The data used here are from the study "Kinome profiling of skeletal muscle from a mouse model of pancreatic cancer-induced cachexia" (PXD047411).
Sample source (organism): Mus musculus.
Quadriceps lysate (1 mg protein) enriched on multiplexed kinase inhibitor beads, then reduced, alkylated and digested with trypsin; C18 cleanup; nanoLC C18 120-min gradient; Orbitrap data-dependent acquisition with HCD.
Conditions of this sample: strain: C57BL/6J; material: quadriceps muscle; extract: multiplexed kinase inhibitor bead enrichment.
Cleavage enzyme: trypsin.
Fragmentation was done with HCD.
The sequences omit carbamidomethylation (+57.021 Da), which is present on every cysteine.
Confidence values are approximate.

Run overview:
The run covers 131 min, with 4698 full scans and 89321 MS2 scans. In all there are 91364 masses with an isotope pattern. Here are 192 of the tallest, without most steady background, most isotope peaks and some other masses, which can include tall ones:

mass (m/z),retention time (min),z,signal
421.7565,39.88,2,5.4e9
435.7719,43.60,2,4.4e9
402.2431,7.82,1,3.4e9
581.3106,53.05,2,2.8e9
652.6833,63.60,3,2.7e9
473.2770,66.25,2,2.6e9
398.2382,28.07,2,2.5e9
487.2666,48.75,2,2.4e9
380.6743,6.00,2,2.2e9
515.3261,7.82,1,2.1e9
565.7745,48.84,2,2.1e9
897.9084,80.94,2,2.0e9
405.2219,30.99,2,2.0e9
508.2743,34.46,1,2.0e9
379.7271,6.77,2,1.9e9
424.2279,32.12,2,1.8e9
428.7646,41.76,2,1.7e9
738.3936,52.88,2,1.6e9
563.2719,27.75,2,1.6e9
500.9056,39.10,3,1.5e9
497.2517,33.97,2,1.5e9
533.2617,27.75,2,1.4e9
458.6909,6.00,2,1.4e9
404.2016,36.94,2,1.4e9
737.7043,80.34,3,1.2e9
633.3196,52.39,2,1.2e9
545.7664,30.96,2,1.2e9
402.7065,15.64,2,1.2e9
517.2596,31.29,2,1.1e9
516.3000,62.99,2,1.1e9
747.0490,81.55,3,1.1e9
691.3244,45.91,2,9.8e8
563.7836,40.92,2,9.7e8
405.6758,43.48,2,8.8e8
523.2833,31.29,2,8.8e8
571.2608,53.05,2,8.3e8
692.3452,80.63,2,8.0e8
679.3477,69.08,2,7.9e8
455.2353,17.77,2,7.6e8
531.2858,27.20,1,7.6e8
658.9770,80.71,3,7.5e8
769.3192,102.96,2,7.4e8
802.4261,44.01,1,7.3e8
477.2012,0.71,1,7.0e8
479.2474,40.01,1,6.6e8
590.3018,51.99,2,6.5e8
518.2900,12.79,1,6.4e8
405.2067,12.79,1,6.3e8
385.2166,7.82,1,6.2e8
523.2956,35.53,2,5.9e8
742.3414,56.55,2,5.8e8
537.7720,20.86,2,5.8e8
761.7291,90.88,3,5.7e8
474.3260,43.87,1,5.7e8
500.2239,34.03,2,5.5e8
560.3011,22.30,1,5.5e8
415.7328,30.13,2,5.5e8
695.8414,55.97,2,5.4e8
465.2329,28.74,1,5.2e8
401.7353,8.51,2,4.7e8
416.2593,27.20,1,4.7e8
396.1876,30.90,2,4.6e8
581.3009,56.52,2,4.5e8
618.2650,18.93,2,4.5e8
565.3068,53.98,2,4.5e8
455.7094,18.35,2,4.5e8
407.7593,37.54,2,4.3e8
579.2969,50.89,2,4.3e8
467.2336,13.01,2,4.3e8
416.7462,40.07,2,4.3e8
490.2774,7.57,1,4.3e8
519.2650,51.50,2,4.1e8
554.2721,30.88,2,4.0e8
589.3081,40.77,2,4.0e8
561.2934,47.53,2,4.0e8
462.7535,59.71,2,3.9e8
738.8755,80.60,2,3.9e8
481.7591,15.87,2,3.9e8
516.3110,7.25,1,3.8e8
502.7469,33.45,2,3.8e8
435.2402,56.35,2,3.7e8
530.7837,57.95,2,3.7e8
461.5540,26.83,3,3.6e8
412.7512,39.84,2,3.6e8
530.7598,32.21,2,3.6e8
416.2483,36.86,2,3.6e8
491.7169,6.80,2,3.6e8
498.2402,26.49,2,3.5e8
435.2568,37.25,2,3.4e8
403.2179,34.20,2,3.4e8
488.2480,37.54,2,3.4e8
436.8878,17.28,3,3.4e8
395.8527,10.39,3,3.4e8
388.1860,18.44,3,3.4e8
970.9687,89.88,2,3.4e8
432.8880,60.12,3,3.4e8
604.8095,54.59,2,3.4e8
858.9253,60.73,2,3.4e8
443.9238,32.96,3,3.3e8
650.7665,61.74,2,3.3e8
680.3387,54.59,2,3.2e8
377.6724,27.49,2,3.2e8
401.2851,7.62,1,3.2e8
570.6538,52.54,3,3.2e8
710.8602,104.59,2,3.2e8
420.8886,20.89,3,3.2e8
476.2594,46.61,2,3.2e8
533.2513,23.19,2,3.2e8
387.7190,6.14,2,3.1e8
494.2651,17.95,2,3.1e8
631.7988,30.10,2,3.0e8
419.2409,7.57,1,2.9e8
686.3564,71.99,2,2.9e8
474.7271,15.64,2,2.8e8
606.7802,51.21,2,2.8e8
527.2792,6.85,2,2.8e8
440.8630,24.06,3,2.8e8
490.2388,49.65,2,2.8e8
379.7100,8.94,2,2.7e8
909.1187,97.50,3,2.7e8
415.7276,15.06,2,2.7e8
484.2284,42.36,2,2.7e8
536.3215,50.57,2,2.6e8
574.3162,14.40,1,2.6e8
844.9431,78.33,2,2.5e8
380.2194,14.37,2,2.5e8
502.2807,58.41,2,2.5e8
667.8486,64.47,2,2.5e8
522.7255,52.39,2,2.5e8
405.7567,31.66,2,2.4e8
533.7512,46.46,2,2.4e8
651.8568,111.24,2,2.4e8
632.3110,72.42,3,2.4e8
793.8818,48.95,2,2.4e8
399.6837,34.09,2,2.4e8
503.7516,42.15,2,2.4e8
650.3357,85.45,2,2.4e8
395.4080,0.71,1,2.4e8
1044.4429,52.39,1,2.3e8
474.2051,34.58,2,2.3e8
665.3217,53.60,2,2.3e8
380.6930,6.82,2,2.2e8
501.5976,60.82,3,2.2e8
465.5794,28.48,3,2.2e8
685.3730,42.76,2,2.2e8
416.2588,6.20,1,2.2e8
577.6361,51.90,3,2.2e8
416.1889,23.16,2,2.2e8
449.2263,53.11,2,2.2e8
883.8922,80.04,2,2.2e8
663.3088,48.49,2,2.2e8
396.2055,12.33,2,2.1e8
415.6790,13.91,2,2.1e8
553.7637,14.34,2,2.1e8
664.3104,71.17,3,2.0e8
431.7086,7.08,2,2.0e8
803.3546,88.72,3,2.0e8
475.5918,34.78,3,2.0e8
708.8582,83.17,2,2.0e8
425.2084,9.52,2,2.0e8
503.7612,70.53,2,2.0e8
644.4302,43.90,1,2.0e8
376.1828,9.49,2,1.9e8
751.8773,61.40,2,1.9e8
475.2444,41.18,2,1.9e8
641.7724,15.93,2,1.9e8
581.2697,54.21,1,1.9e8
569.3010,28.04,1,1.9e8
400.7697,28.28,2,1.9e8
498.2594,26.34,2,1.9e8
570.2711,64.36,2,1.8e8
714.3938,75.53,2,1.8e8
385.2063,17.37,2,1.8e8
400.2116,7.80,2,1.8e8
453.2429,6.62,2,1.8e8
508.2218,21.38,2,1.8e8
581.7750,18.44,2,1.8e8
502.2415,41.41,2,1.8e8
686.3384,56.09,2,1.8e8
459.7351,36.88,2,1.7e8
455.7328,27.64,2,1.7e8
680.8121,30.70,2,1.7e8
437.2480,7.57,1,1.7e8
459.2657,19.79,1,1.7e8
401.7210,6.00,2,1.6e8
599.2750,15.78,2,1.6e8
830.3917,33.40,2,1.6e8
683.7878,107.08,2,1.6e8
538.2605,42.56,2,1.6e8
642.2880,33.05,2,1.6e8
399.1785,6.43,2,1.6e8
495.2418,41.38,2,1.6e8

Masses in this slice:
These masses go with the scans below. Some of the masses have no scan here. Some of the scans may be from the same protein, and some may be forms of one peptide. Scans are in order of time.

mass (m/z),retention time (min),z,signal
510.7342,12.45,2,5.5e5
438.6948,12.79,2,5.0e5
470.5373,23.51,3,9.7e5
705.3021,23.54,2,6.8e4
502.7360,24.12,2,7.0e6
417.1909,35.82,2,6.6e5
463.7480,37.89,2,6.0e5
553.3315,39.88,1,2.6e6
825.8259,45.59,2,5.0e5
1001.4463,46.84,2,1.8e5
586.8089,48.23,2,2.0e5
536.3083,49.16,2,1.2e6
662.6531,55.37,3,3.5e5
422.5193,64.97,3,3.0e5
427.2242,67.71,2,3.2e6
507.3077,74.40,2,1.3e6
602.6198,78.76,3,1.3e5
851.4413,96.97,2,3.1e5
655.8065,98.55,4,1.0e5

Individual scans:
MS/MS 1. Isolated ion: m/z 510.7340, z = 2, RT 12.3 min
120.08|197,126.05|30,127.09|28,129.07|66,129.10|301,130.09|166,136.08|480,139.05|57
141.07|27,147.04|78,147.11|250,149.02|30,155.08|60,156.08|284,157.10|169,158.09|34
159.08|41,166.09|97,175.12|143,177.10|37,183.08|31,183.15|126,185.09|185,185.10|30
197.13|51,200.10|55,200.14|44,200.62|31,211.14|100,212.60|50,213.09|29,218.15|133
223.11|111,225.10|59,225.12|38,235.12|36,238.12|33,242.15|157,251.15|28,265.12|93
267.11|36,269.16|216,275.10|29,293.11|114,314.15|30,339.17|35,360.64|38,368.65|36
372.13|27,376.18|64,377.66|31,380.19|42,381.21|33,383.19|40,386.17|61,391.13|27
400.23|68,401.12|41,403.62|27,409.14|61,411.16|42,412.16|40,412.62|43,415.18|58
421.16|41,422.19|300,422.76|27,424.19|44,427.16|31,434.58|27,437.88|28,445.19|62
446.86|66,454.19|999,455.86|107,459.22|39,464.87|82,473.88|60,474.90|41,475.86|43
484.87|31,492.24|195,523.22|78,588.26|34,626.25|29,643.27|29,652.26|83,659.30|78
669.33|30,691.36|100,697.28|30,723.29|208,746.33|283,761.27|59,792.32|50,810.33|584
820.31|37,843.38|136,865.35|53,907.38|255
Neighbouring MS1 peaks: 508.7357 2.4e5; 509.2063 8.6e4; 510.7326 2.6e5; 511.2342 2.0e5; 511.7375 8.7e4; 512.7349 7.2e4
Interpreted peaks:
- y1 +K, 147.11
- y3 +ND, 376.18
- y4 +M[+15.9949], 523.22
- y5 +E, 652.26
- y6 +A, 723.29
- y7 +S, 810.33
- y8 +P, 907.38
- y8++, 454.19
- b2 +IP, 211.14
- y1-H2O, 129.10
- y1-NH3, 130.09
- y4-CH4SO, 459.22
- y5-CH4SO, 588.26
- y6-CH4SO, 659.30
- y7-CH4SO, 746.33
- y7-H2O, 792.32
- y8-CH4SO, 843.38
- y8-CH4SO++, 422.19
- y8-H2O++, 445.19
- a2, 183.15
- int EM[+15.9949]N, 391.13
Likeliest peptide: IPSAEM[+15.9949]NDK (99%)

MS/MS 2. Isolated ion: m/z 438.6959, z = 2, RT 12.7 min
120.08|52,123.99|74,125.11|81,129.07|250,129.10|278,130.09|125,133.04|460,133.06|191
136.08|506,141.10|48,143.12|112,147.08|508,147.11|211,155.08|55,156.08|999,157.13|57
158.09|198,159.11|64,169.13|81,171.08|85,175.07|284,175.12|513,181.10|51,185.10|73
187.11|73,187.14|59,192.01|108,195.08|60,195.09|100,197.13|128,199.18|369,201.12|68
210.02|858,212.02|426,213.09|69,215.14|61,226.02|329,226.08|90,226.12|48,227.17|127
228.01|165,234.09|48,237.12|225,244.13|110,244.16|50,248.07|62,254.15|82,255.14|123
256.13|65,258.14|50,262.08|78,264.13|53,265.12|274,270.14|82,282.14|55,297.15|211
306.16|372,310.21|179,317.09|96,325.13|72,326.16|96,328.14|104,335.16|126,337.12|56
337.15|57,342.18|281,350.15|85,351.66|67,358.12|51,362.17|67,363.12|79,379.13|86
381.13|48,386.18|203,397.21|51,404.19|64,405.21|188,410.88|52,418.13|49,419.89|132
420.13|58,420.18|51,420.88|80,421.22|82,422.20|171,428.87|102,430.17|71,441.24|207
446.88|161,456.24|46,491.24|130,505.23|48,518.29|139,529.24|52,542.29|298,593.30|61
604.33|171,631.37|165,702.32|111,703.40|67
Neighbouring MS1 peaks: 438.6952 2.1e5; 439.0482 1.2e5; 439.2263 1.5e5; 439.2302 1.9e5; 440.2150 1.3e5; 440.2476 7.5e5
Interpreted peaks:
- y1 +H, 156.08
- y2 +V, 255.14
- y3 +S, 342.18
- y4 +V, 441.24
- y5 +T, 542.29
- y6 +C, 702.32
- y6++, 351.66
- b2 +SS, 175.07
- b3-H2O, 317.09
- b4-H2O, 418.13
- a2, 147.08
- imm. C(cam), 133.04
Likeliest peptide: SSCTVSVH (99%)

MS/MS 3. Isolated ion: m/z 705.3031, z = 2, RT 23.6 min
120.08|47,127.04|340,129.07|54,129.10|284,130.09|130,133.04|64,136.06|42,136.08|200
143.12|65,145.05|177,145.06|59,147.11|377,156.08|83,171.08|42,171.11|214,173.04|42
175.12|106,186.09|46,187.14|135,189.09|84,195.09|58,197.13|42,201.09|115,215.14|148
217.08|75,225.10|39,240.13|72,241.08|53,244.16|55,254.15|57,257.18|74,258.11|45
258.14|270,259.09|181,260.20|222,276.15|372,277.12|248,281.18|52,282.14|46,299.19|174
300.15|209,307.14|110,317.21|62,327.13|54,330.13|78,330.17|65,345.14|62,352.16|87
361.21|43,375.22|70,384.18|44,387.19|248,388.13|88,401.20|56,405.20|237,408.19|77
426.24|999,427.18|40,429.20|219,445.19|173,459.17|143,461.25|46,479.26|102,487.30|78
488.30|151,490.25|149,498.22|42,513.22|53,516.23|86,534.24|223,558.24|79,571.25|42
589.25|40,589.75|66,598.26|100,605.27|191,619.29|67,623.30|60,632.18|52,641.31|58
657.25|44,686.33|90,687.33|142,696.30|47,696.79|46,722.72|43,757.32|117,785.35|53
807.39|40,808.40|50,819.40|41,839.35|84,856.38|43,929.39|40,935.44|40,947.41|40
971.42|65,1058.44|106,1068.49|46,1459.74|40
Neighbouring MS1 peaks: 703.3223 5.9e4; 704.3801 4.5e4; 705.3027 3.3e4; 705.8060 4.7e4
Interpreted peaks:
- y1 +K, 147.11
- y2 +C, 307.14
- y3 +T, 408.19
- y4 +Y, 571.25
- y6 +GE, 757.32
- y7 +V, 856.38
- y8 +D, 971.42
- y9 +S, 1058.44
- y10++ +H, 598.26
- b3 +VDH, 352.16
- b8, 839.35
- y1-H2O, 129.10
- y1-NH3, 130.09
- y10-H2O++, 589.25
- prec-H2O++, 696.30
- prec-NH3++, 696.79
- imm. C(cam), 133.04
- imm. Y, 136.08
Likeliest peptide: VDHSDVGEYTCK (99%)

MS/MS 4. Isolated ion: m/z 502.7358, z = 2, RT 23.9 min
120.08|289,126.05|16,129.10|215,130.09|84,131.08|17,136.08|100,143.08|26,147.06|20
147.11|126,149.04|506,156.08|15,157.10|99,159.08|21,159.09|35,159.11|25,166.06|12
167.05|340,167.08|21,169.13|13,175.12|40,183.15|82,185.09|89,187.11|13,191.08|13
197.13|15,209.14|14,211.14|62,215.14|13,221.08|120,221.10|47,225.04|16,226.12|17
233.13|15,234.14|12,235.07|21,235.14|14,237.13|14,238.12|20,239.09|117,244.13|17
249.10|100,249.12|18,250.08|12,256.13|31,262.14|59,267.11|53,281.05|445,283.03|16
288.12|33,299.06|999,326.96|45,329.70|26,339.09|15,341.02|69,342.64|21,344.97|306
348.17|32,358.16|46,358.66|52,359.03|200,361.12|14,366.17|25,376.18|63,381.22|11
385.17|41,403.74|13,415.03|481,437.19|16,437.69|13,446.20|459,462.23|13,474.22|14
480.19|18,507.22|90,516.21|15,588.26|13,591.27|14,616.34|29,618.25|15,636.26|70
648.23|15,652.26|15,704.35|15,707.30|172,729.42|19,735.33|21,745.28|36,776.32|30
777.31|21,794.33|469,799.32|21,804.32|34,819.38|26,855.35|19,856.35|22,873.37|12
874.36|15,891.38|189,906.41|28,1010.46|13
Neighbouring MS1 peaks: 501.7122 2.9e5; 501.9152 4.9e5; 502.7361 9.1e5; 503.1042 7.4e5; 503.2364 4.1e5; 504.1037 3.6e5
Relative to scan 1, this peptide measures about 16.00 Da lighter. Shared peaks include scan 1's b2, y1 and y3. Shifted by that mass: scan 1's y4 to 507.22, y5 to 636.26, y6 to 707.30, y7 to 794.33, y8 to 891.38.
Interpreted peaks:
- y1 +K, 147.11
- y2 +D, 262.14
- y3 +N, 376.18
- y4 +M, 507.22
- y5 +E, 636.26
- y6 +A, 707.30
- y7 +S, 794.33
- y8 +P, 891.38
- y8++, 446.20
- b2 +IP, 211.14
- y1-H2O, 129.10
- y1-NH3, 130.09
- y2-H2O, 244.13
- y5-H2O, 618.25
- y7-H2O, 776.32
- y8-H2O, 873.37
- y8-NH3, 874.36
- y8-H2O++, 437.19
- y8-NH3++, 437.69
- a2, 183.15
- int PSA-H2O, 238.12
- int PSA, 256.13
- int SAE, 288.12
- int MND, 361.12
- int PSAE, 385.17
- int PSAEM, 516.21
Likeliest peptide: IPSAEMNDK (99%)
Probable co-eluting peptide: VSDLESEAR (2+), giving y1 175.12, b2 187.11, y4 462.23, y5 591.27, y6 704.35, y7 819.38, y8 906.41

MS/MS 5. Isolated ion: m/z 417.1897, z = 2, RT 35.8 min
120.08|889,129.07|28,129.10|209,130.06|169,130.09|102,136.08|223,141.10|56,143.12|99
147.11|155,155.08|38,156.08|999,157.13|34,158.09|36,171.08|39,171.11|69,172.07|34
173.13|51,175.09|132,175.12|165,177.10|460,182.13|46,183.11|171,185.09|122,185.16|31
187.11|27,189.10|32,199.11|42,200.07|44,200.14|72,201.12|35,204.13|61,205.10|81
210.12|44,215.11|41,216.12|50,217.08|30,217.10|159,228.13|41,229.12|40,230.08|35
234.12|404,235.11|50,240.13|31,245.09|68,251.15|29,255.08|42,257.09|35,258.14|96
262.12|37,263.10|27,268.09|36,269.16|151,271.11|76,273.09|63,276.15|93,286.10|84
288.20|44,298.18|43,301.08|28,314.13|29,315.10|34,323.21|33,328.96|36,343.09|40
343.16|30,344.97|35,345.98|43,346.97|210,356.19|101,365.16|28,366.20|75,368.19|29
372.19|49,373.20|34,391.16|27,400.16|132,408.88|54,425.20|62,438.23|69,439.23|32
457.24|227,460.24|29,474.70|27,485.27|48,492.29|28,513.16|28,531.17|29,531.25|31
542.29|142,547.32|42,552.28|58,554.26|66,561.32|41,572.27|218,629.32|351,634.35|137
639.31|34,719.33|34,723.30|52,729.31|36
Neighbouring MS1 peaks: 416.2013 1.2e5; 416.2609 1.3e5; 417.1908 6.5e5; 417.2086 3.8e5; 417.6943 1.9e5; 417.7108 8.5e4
Interpreted peaks:
- y1 +H, 156.08
- y2 +L, 269.16
- y3 +S, 356.19
- y4 +T, 457.24
- y5 +D, 572.27
- y6 +F, 719.33
- b2 +NF, 262.12
- y2-H2O, 251.15
- y4-H2O, 439.23
- y5-H2O, 554.26
- b2-NH3, 245.09
- a2, 234.12
- imm. F, 120.08
Likeliest peptide: NFDTSLH (99%)

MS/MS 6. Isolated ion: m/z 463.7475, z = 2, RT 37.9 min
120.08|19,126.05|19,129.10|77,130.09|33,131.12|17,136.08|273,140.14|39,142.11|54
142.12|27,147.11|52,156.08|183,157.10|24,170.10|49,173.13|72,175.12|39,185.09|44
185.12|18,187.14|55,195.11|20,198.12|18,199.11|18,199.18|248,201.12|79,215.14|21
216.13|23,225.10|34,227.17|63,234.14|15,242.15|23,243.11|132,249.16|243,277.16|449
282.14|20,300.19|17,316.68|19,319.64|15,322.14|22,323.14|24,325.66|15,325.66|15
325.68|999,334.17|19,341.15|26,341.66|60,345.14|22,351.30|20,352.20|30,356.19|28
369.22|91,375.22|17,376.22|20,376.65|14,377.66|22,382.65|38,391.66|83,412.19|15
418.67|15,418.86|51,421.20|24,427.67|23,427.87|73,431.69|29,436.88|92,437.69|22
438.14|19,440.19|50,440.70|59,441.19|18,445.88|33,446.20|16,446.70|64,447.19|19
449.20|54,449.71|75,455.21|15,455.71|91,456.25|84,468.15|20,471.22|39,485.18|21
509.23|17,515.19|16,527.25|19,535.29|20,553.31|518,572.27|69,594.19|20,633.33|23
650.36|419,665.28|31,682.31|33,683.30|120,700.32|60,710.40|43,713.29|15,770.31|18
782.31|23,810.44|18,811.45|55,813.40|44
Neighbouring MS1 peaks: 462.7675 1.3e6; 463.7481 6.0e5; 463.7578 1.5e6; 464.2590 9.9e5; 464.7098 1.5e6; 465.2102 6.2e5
Interpreted peaks:
- y1 +H, 156.08
- y2 +S, 243.11
- y3 +L, 356.19
- y4 +D, 471.22
- y5 +T, 572.27
- y6 +Q, 700.32
- y7 +L, 813.40
- b2 +IL, 227.17
- y2-H2O, 225.10
- y6-H2O, 682.31
- y6-NH3, 683.30
- y6-H2O++, 341.66
- a2, 199.18
- int QTD, 345.14
Likeliest peptide: ILQTDLSH (99%)

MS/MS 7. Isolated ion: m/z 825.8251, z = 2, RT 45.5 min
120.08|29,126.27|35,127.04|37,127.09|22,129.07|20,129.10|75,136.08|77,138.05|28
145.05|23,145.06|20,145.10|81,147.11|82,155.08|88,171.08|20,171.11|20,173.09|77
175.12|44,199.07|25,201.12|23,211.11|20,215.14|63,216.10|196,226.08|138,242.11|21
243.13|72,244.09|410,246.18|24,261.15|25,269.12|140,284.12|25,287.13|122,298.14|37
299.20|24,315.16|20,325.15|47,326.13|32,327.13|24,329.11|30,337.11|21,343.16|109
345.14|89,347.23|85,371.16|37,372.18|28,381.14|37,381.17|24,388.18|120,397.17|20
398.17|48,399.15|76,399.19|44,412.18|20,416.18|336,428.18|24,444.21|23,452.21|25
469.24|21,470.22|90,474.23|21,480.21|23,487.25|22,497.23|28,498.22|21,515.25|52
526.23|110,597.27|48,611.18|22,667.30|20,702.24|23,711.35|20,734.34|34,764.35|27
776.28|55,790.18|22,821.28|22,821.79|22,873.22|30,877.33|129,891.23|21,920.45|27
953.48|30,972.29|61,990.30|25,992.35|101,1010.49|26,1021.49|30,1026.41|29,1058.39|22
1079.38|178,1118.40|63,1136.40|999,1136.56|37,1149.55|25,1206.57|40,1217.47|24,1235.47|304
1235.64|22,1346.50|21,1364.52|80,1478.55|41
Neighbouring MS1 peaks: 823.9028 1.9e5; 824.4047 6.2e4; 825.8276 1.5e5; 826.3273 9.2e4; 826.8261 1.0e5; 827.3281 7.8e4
Interpreted peaks: no assignments
Likeliest peptide: unidentified

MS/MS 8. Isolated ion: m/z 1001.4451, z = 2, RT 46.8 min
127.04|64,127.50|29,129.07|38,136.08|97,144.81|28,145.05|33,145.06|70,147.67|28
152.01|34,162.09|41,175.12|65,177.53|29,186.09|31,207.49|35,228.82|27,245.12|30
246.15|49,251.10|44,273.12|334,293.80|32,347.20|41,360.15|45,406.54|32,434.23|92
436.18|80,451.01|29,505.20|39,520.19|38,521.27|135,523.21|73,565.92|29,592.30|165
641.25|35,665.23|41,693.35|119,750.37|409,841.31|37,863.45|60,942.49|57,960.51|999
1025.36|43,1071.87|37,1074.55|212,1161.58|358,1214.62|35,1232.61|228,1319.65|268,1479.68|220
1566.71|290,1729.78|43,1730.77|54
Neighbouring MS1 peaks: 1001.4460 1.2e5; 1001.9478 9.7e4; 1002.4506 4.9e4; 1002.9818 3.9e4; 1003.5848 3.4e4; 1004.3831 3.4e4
Interpreted peaks:
- y1 +R, 175.12
- y2 +A, 246.15
- y3 +T, 347.20
- y4 +S, 434.23
- y5 +S, 521.27
- y6 +A, 592.30
- y7 +T, 693.35
- y8 +G, 750.37
- y9 +L, 863.45
- y10 +P, 960.51
- y11 +N, 1074.55
- y12 +S, 1161.58
- y13 +A, 1232.61
- y14 +S, 1319.65
- y15 +C, 1479.68
- y16 +S, 1566.71
- y17 +Y, 1729.78
- b2 +SG, 145.06
- b3 +Q, 273.12
- b4 +Y, 436.18
- b5 +S, 523.21
- b8 +CSA, 841.31
- y10-H2O, 942.49
- y13-H2O, 1214.62
- b5-H2O, 505.20
- b6-H2O, 665.23
- b10-NH3, 1025.36
- a3, 245.12
- int GQ, 186.09
- int YS, 251.10
- int SASN, 360.15
- imm. Y, 136.08
- y17 13C, 1730.77
Likeliest peptide: SGQYSCSASNPLGTASSTAR (99%)

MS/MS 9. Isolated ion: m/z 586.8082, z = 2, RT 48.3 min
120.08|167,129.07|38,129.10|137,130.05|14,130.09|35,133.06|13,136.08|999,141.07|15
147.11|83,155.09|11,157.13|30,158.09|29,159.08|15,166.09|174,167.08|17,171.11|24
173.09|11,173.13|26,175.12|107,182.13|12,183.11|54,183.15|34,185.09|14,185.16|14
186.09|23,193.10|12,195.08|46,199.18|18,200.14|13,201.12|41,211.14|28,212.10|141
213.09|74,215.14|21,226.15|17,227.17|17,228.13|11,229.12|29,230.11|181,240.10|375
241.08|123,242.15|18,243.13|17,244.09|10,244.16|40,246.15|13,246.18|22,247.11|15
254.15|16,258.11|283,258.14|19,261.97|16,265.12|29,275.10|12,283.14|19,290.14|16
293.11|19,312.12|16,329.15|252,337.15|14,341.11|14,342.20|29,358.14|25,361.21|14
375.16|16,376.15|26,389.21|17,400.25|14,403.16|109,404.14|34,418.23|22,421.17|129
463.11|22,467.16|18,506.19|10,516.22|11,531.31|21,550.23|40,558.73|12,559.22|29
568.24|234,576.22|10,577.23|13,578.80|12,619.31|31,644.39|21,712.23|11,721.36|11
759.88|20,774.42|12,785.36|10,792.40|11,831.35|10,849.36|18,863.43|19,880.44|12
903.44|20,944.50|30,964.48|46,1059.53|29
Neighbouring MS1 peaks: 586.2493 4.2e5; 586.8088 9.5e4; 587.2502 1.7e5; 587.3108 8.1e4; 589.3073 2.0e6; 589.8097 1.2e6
Interpreted peaks:
- y1 +K, 147.11
- y2 +P, 244.16
- y4 +SS, 418.23
- y5 +I, 531.31
- y6 +I, 644.39
- y9 +GNE, 944.50
- y10 +D, 1059.53
- b2 +LD, 229.12
- y1-H2O, 129.10
- y1-NH3, 130.09
- y2-H2O, 226.15
- a2, 201.12
- a3, 258.14
Likeliest peptide: LDGNEIISSPK (90%)

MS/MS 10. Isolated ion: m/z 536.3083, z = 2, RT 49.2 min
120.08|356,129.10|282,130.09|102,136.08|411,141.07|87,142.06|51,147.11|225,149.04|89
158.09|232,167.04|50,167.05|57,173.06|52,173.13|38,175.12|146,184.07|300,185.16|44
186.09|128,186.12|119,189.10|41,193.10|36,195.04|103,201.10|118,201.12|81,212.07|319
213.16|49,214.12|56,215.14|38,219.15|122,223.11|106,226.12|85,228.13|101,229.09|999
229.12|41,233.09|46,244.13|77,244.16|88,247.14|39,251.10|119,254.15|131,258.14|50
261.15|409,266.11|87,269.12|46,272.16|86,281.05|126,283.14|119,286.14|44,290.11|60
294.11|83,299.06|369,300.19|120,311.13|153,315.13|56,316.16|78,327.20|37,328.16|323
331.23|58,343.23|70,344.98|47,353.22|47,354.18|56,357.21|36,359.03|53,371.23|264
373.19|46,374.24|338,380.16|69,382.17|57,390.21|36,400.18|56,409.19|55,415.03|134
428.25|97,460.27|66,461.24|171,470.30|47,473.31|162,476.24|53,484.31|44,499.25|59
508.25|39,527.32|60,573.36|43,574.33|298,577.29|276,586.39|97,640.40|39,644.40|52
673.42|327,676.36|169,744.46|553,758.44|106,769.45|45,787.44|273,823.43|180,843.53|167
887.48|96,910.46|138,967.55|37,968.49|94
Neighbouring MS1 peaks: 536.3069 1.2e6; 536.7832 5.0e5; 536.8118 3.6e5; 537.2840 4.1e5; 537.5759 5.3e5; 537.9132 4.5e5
Interpreted peaks:
- y1 +K, 147.11
- y2 +N, 261.15
- y3 +I, 374.24
- y4 +V, 473.31
- y5 +L, 586.39
- y6 +S, 673.42
- y7 +A, 744.46
- y8 +V, 843.53
- b2 +NN, 229.09
- b3 +V, 328.16
- y1-H2O, 129.10
- y1-NH3, 130.09
- y2-NH3, 244.13
- y3-NH3, 357.21
- b2-NH3, 212.07
- b3-NH3, 311.13
- b4-NH3, 382.17
- a2, 201.10
- int ASL-H2O, 254.15
- int VAS, 258.14
- int ASL, 272.16
- int SLV, 300.19
- int VIN, 327.20
- int VASL, 371.23
Likeliest peptide: NNVASLVINK (99%)
Probable co-eluting peptide: NAENAIEALK (2+), giving b2 186.09, b3 315.13, y3 331.23, y4 460.27, y5 573.36, y6 644.40, y7 758.44, y8 887.48

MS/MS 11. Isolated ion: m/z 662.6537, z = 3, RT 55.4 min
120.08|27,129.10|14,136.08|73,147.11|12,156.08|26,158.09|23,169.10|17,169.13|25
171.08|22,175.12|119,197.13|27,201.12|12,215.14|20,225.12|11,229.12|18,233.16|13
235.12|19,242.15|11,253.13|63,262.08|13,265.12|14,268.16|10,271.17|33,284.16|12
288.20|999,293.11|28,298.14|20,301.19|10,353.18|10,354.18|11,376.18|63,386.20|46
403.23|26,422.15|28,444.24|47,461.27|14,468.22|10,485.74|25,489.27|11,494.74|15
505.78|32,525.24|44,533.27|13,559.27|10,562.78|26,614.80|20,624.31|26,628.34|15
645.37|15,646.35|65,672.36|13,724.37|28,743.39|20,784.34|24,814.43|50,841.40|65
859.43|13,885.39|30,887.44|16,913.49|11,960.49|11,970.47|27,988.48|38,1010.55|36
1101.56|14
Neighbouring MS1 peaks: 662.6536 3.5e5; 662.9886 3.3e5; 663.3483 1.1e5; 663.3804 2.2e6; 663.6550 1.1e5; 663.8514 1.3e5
Interpreted peaks:
- y1 +H, 156.08
- y2 +P, 253.13
- y3 +T, 354.18
- y4 +N, 468.22
- y5 +G, 525.24
- y6 +V, 624.31
- y7 +C, 784.34
- y8 +T, 885.39
- b7, 724.37
- b8 +Y, 887.44
- b9 +T, 988.48
- b9++, 494.74
- b10 +I, 1101.56
- y2-H2O, 235.12
- b2-H2O, 225.12
- b9-H2O, 970.47
- b9-H2O++, 485.74
- a2, 215.14
- a8, 859.43
- a9, 960.49
- imm. Y, 136.08
Likeliest peptide: EIRPGGNYTITCVGNTPH (99%)

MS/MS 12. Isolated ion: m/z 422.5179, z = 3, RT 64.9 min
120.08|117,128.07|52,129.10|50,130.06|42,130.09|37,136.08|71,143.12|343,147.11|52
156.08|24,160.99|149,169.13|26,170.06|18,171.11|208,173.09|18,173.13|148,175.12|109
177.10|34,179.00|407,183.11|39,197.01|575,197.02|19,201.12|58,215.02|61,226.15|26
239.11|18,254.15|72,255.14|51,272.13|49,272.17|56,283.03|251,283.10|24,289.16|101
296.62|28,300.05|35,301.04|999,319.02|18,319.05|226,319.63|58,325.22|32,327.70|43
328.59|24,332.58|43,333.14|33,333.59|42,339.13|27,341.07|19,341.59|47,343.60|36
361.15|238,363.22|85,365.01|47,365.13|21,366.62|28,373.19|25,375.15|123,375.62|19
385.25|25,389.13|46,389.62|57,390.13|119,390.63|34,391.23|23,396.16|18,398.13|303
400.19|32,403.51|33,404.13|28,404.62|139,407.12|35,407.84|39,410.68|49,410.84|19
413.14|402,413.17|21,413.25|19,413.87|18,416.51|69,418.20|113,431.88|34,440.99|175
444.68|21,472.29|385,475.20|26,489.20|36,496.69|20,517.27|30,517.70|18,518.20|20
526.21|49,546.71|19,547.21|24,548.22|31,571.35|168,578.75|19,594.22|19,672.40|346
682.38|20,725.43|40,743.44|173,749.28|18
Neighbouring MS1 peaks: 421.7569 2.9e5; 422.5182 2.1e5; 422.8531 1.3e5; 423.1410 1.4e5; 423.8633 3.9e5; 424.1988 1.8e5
Interpreted peaks:
- y1 +R, 175.12
- y2 +N, 289.16
- y3 +E, 418.20
- y4 +V, 517.27
- y8++, 548.22
- y9+++ +L, 403.51
- b2 +GL, 171.11
- b6, 749.28
- y2-NH3, 272.13
- y3-H2O, 400.19
- a2, 143.12
- prec-H2O+++, 416.51
- imm. F, 120.08
- imm. Y, 136.08
Likeliest peptide: GLYTFEVENR with a calcium ion in place of two protons (+37.947 Da); the site is not settled (35%)

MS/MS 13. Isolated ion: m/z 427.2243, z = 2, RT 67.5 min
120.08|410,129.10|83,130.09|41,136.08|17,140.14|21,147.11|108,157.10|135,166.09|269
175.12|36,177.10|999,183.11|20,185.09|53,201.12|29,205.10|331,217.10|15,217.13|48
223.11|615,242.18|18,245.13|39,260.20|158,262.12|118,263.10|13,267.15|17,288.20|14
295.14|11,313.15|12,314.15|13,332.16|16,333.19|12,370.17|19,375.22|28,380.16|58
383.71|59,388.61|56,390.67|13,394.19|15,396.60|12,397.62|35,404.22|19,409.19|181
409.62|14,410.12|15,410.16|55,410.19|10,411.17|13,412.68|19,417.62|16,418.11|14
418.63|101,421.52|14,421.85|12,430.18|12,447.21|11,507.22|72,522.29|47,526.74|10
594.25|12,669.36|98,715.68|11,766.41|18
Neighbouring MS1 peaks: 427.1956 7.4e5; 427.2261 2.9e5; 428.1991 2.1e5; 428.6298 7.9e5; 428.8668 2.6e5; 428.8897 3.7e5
Interpreted peaks:
- y1 +K, 147.11
- y2 +I, 260.20
- y3 +D, 375.22
- y4 +F, 522.29
- y5 +F, 669.36
- y6 +P, 766.41
- y6++, 383.71
- b2 +SP, 185.09
- b3 +F, 332.16
- b5 +FD, 594.25
- y1-H2O, 129.10
- y1-NH3, 130.09
- y2-H2O, 242.18
- b3-H2O, 314.15
- a2, 157.10
- int PFFD, 507.22
- imm. F, 120.08
Likeliest peptide: SPFFDIK (99%)

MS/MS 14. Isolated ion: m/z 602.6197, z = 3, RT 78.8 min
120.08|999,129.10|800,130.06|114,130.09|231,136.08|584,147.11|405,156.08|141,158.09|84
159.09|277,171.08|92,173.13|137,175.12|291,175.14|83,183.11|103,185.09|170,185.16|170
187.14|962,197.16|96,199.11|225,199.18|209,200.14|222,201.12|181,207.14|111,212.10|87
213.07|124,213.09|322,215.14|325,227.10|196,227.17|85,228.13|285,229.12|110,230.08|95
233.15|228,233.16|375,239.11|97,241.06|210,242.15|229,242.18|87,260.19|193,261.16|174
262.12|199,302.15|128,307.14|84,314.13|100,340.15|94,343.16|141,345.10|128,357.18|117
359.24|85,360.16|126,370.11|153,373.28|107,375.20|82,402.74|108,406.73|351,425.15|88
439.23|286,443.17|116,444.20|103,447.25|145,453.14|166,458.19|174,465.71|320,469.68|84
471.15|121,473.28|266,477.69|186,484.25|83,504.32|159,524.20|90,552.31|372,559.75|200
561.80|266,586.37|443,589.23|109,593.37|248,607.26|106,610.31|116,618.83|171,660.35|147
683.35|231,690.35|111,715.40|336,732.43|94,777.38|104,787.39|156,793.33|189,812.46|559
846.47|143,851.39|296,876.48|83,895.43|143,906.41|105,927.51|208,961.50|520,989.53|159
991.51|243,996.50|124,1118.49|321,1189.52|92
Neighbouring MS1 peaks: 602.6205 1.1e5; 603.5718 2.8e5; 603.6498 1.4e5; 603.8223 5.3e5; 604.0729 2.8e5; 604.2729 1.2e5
Interpreted peaks:
- y1 +K, 147.11
- y2 +C, 307.14
- y3 +H, 444.20
- y4 +Y, 607.26
- y6 +GE, 793.33
- y7 +I, 906.41
- y9 +PD, 1118.49
- y9++, 559.75
- y10 +A, 1189.52
- b2 +IF, 261.16
- b3 +N, 375.20
- y1-H2O, 129.10
- y1-NH3, 130.09
- b9-NH3, 996.50
- a2, 233.16
- int NLE, 357.18
- imm. F, 120.08
- imm. Y, 136.08
Likeliest peptide: IFNLEAPDIGEYHCK (99%)

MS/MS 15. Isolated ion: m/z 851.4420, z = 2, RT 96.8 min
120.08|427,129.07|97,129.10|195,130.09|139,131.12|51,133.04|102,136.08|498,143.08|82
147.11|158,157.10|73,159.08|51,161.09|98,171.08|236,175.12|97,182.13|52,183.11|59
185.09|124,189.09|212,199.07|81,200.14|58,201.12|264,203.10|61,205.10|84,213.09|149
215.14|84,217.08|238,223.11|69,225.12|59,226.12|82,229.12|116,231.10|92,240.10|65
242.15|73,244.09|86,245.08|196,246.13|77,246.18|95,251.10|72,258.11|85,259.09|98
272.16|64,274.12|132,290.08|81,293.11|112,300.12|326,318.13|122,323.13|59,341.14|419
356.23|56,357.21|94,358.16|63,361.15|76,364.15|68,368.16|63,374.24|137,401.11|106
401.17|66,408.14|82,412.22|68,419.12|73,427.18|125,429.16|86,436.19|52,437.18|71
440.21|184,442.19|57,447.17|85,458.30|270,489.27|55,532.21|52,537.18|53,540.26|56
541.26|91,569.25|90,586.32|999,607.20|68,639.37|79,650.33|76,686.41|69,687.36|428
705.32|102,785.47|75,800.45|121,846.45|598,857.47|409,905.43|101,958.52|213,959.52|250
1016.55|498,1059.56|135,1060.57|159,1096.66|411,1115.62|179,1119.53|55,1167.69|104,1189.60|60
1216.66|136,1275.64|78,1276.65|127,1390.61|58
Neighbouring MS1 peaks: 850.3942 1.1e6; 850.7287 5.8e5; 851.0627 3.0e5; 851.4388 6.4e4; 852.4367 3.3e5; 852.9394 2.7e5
Interpreted peaks:
- y1 +R, 175.12
- y3 +TC, 436.19
- y5 +TL, 650.33
- y7 +PV, 846.45
- y8 +L, 959.52
- y9 +G, 1016.55
- y10 +V, 1115.62
- y11 +T, 1216.66
- b2 +DI, 229.12
- b3 +E, 358.16
- b5-H2O, 569.25
- a2, 201.12
- imm. C(cam), 133.04
Likeliest peptide: DIEQTVGLPVTLTCR (99%)
Probable co-eluting peptide: DEYEAPTIVLDPTIK (2+), giving y1 147.11, b2 245.08, b3 408.14, y4 458.30, b4 537.18, y6 686.41, y7 785.47, y10 1096.66, y11 1167.69

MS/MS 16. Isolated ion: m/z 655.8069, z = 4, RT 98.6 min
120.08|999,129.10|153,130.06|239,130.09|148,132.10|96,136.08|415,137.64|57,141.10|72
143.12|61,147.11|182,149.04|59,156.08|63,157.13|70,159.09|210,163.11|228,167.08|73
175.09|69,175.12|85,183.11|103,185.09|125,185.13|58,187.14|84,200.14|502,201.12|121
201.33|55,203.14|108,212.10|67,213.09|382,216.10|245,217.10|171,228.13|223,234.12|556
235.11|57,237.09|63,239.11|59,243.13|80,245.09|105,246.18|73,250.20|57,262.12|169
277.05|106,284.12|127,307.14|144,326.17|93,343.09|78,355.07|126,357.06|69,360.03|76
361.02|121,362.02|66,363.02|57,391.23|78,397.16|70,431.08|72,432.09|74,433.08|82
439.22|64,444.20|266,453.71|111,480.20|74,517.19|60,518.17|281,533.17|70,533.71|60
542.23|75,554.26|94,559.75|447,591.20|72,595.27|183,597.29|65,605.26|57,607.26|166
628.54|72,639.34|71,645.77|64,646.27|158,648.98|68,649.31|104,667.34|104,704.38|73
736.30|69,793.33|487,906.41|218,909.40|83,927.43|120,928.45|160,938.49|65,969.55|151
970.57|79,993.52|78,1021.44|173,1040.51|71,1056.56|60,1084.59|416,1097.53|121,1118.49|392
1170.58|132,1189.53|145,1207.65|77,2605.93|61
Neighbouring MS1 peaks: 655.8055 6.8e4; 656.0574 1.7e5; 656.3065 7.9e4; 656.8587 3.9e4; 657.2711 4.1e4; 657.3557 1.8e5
Relative to scan 14, the neutral mass is about 814.36 Da heavier. Shared peaks include scan 14's y2, y3, y4, y6, y7, y9, y9++ and y10.
Interpreted peaks:
- y1 +K, 147.11
- y2 +C, 307.14
- y3 +H, 444.20
- y4 +Y, 607.26
- y5 +E, 736.30
- y6 +G, 793.33
- y6++, 397.16
- y7 +I, 906.41
- y7++, 453.71
- y8 +D, 1021.44
- y9 +P, 1118.49
- y9++, 559.75
- y10 +A, 1189.53
- y10++, 595.27
- b2 +NF, 262.12
- b8, 928.45
- y1-H2O, 129.10
- y1-NH3, 130.09
- b2-NH3, 245.09
- a2, 234.12
- int APD, 284.12
- int PDI, 326.17
- int TSLH, 439.22
- imm. F, 120.08
- imm. Y, 136.08
Likeliest peptide: NFDTSLHIFNLEAPDIGEYHCK (99%)

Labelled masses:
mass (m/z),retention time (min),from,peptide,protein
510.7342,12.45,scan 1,IPSAEM[+15.9949]NDK,Ttn
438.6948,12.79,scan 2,SSCTVSVH,Ttn
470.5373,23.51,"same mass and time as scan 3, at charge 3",VDHSDVGEYTCK,Ttn
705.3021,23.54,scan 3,VDHSDVGEYTCK,Ttn
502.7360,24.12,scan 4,IPSAEMNDK,Ttn
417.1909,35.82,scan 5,NFDTSLH,Ttn
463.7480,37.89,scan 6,ILQTDLSH,Ttn
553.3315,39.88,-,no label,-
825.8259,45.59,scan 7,no label,-
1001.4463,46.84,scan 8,SGQYSCSASNPLGTASSTAR,Ttn
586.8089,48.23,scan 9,LDGNEIISSPK,Ttn
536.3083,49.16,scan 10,NNVASLVINK,Ttn
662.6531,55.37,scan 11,EIRPGGNYTITCVGNTPH,Ttn
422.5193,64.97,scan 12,GLYTFEVENR with a calcium ion in place of two protons (+37.947 Da) (unlocalised) (only a guess),"Ttn, if the peptide is right"
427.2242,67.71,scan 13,SPFFDIK,Ttn
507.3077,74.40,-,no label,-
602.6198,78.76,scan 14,IFNLEAPDIGEYHCK,Ttn
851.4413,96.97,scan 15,DIEQTVGLPVTLTCR,Ttn
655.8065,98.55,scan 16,NFDTSLHIFNLEAPDIGEYHCK,Ttn

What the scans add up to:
- Scans 1, 2, 3, 4, 5, 6, 8, 9, 10, 11, 13, 14, 15 and 16: 13 peptides of Titin (Ttn, A2ASS6). These scans cover residues 7071-7085, 7122-7149, 7158-7164, 7198-7215, 7398-7419, 7592-7600, 7614-7621, 7664-7674 and 7960-7981 of its 35213 residues. Scan 12 may belong here too.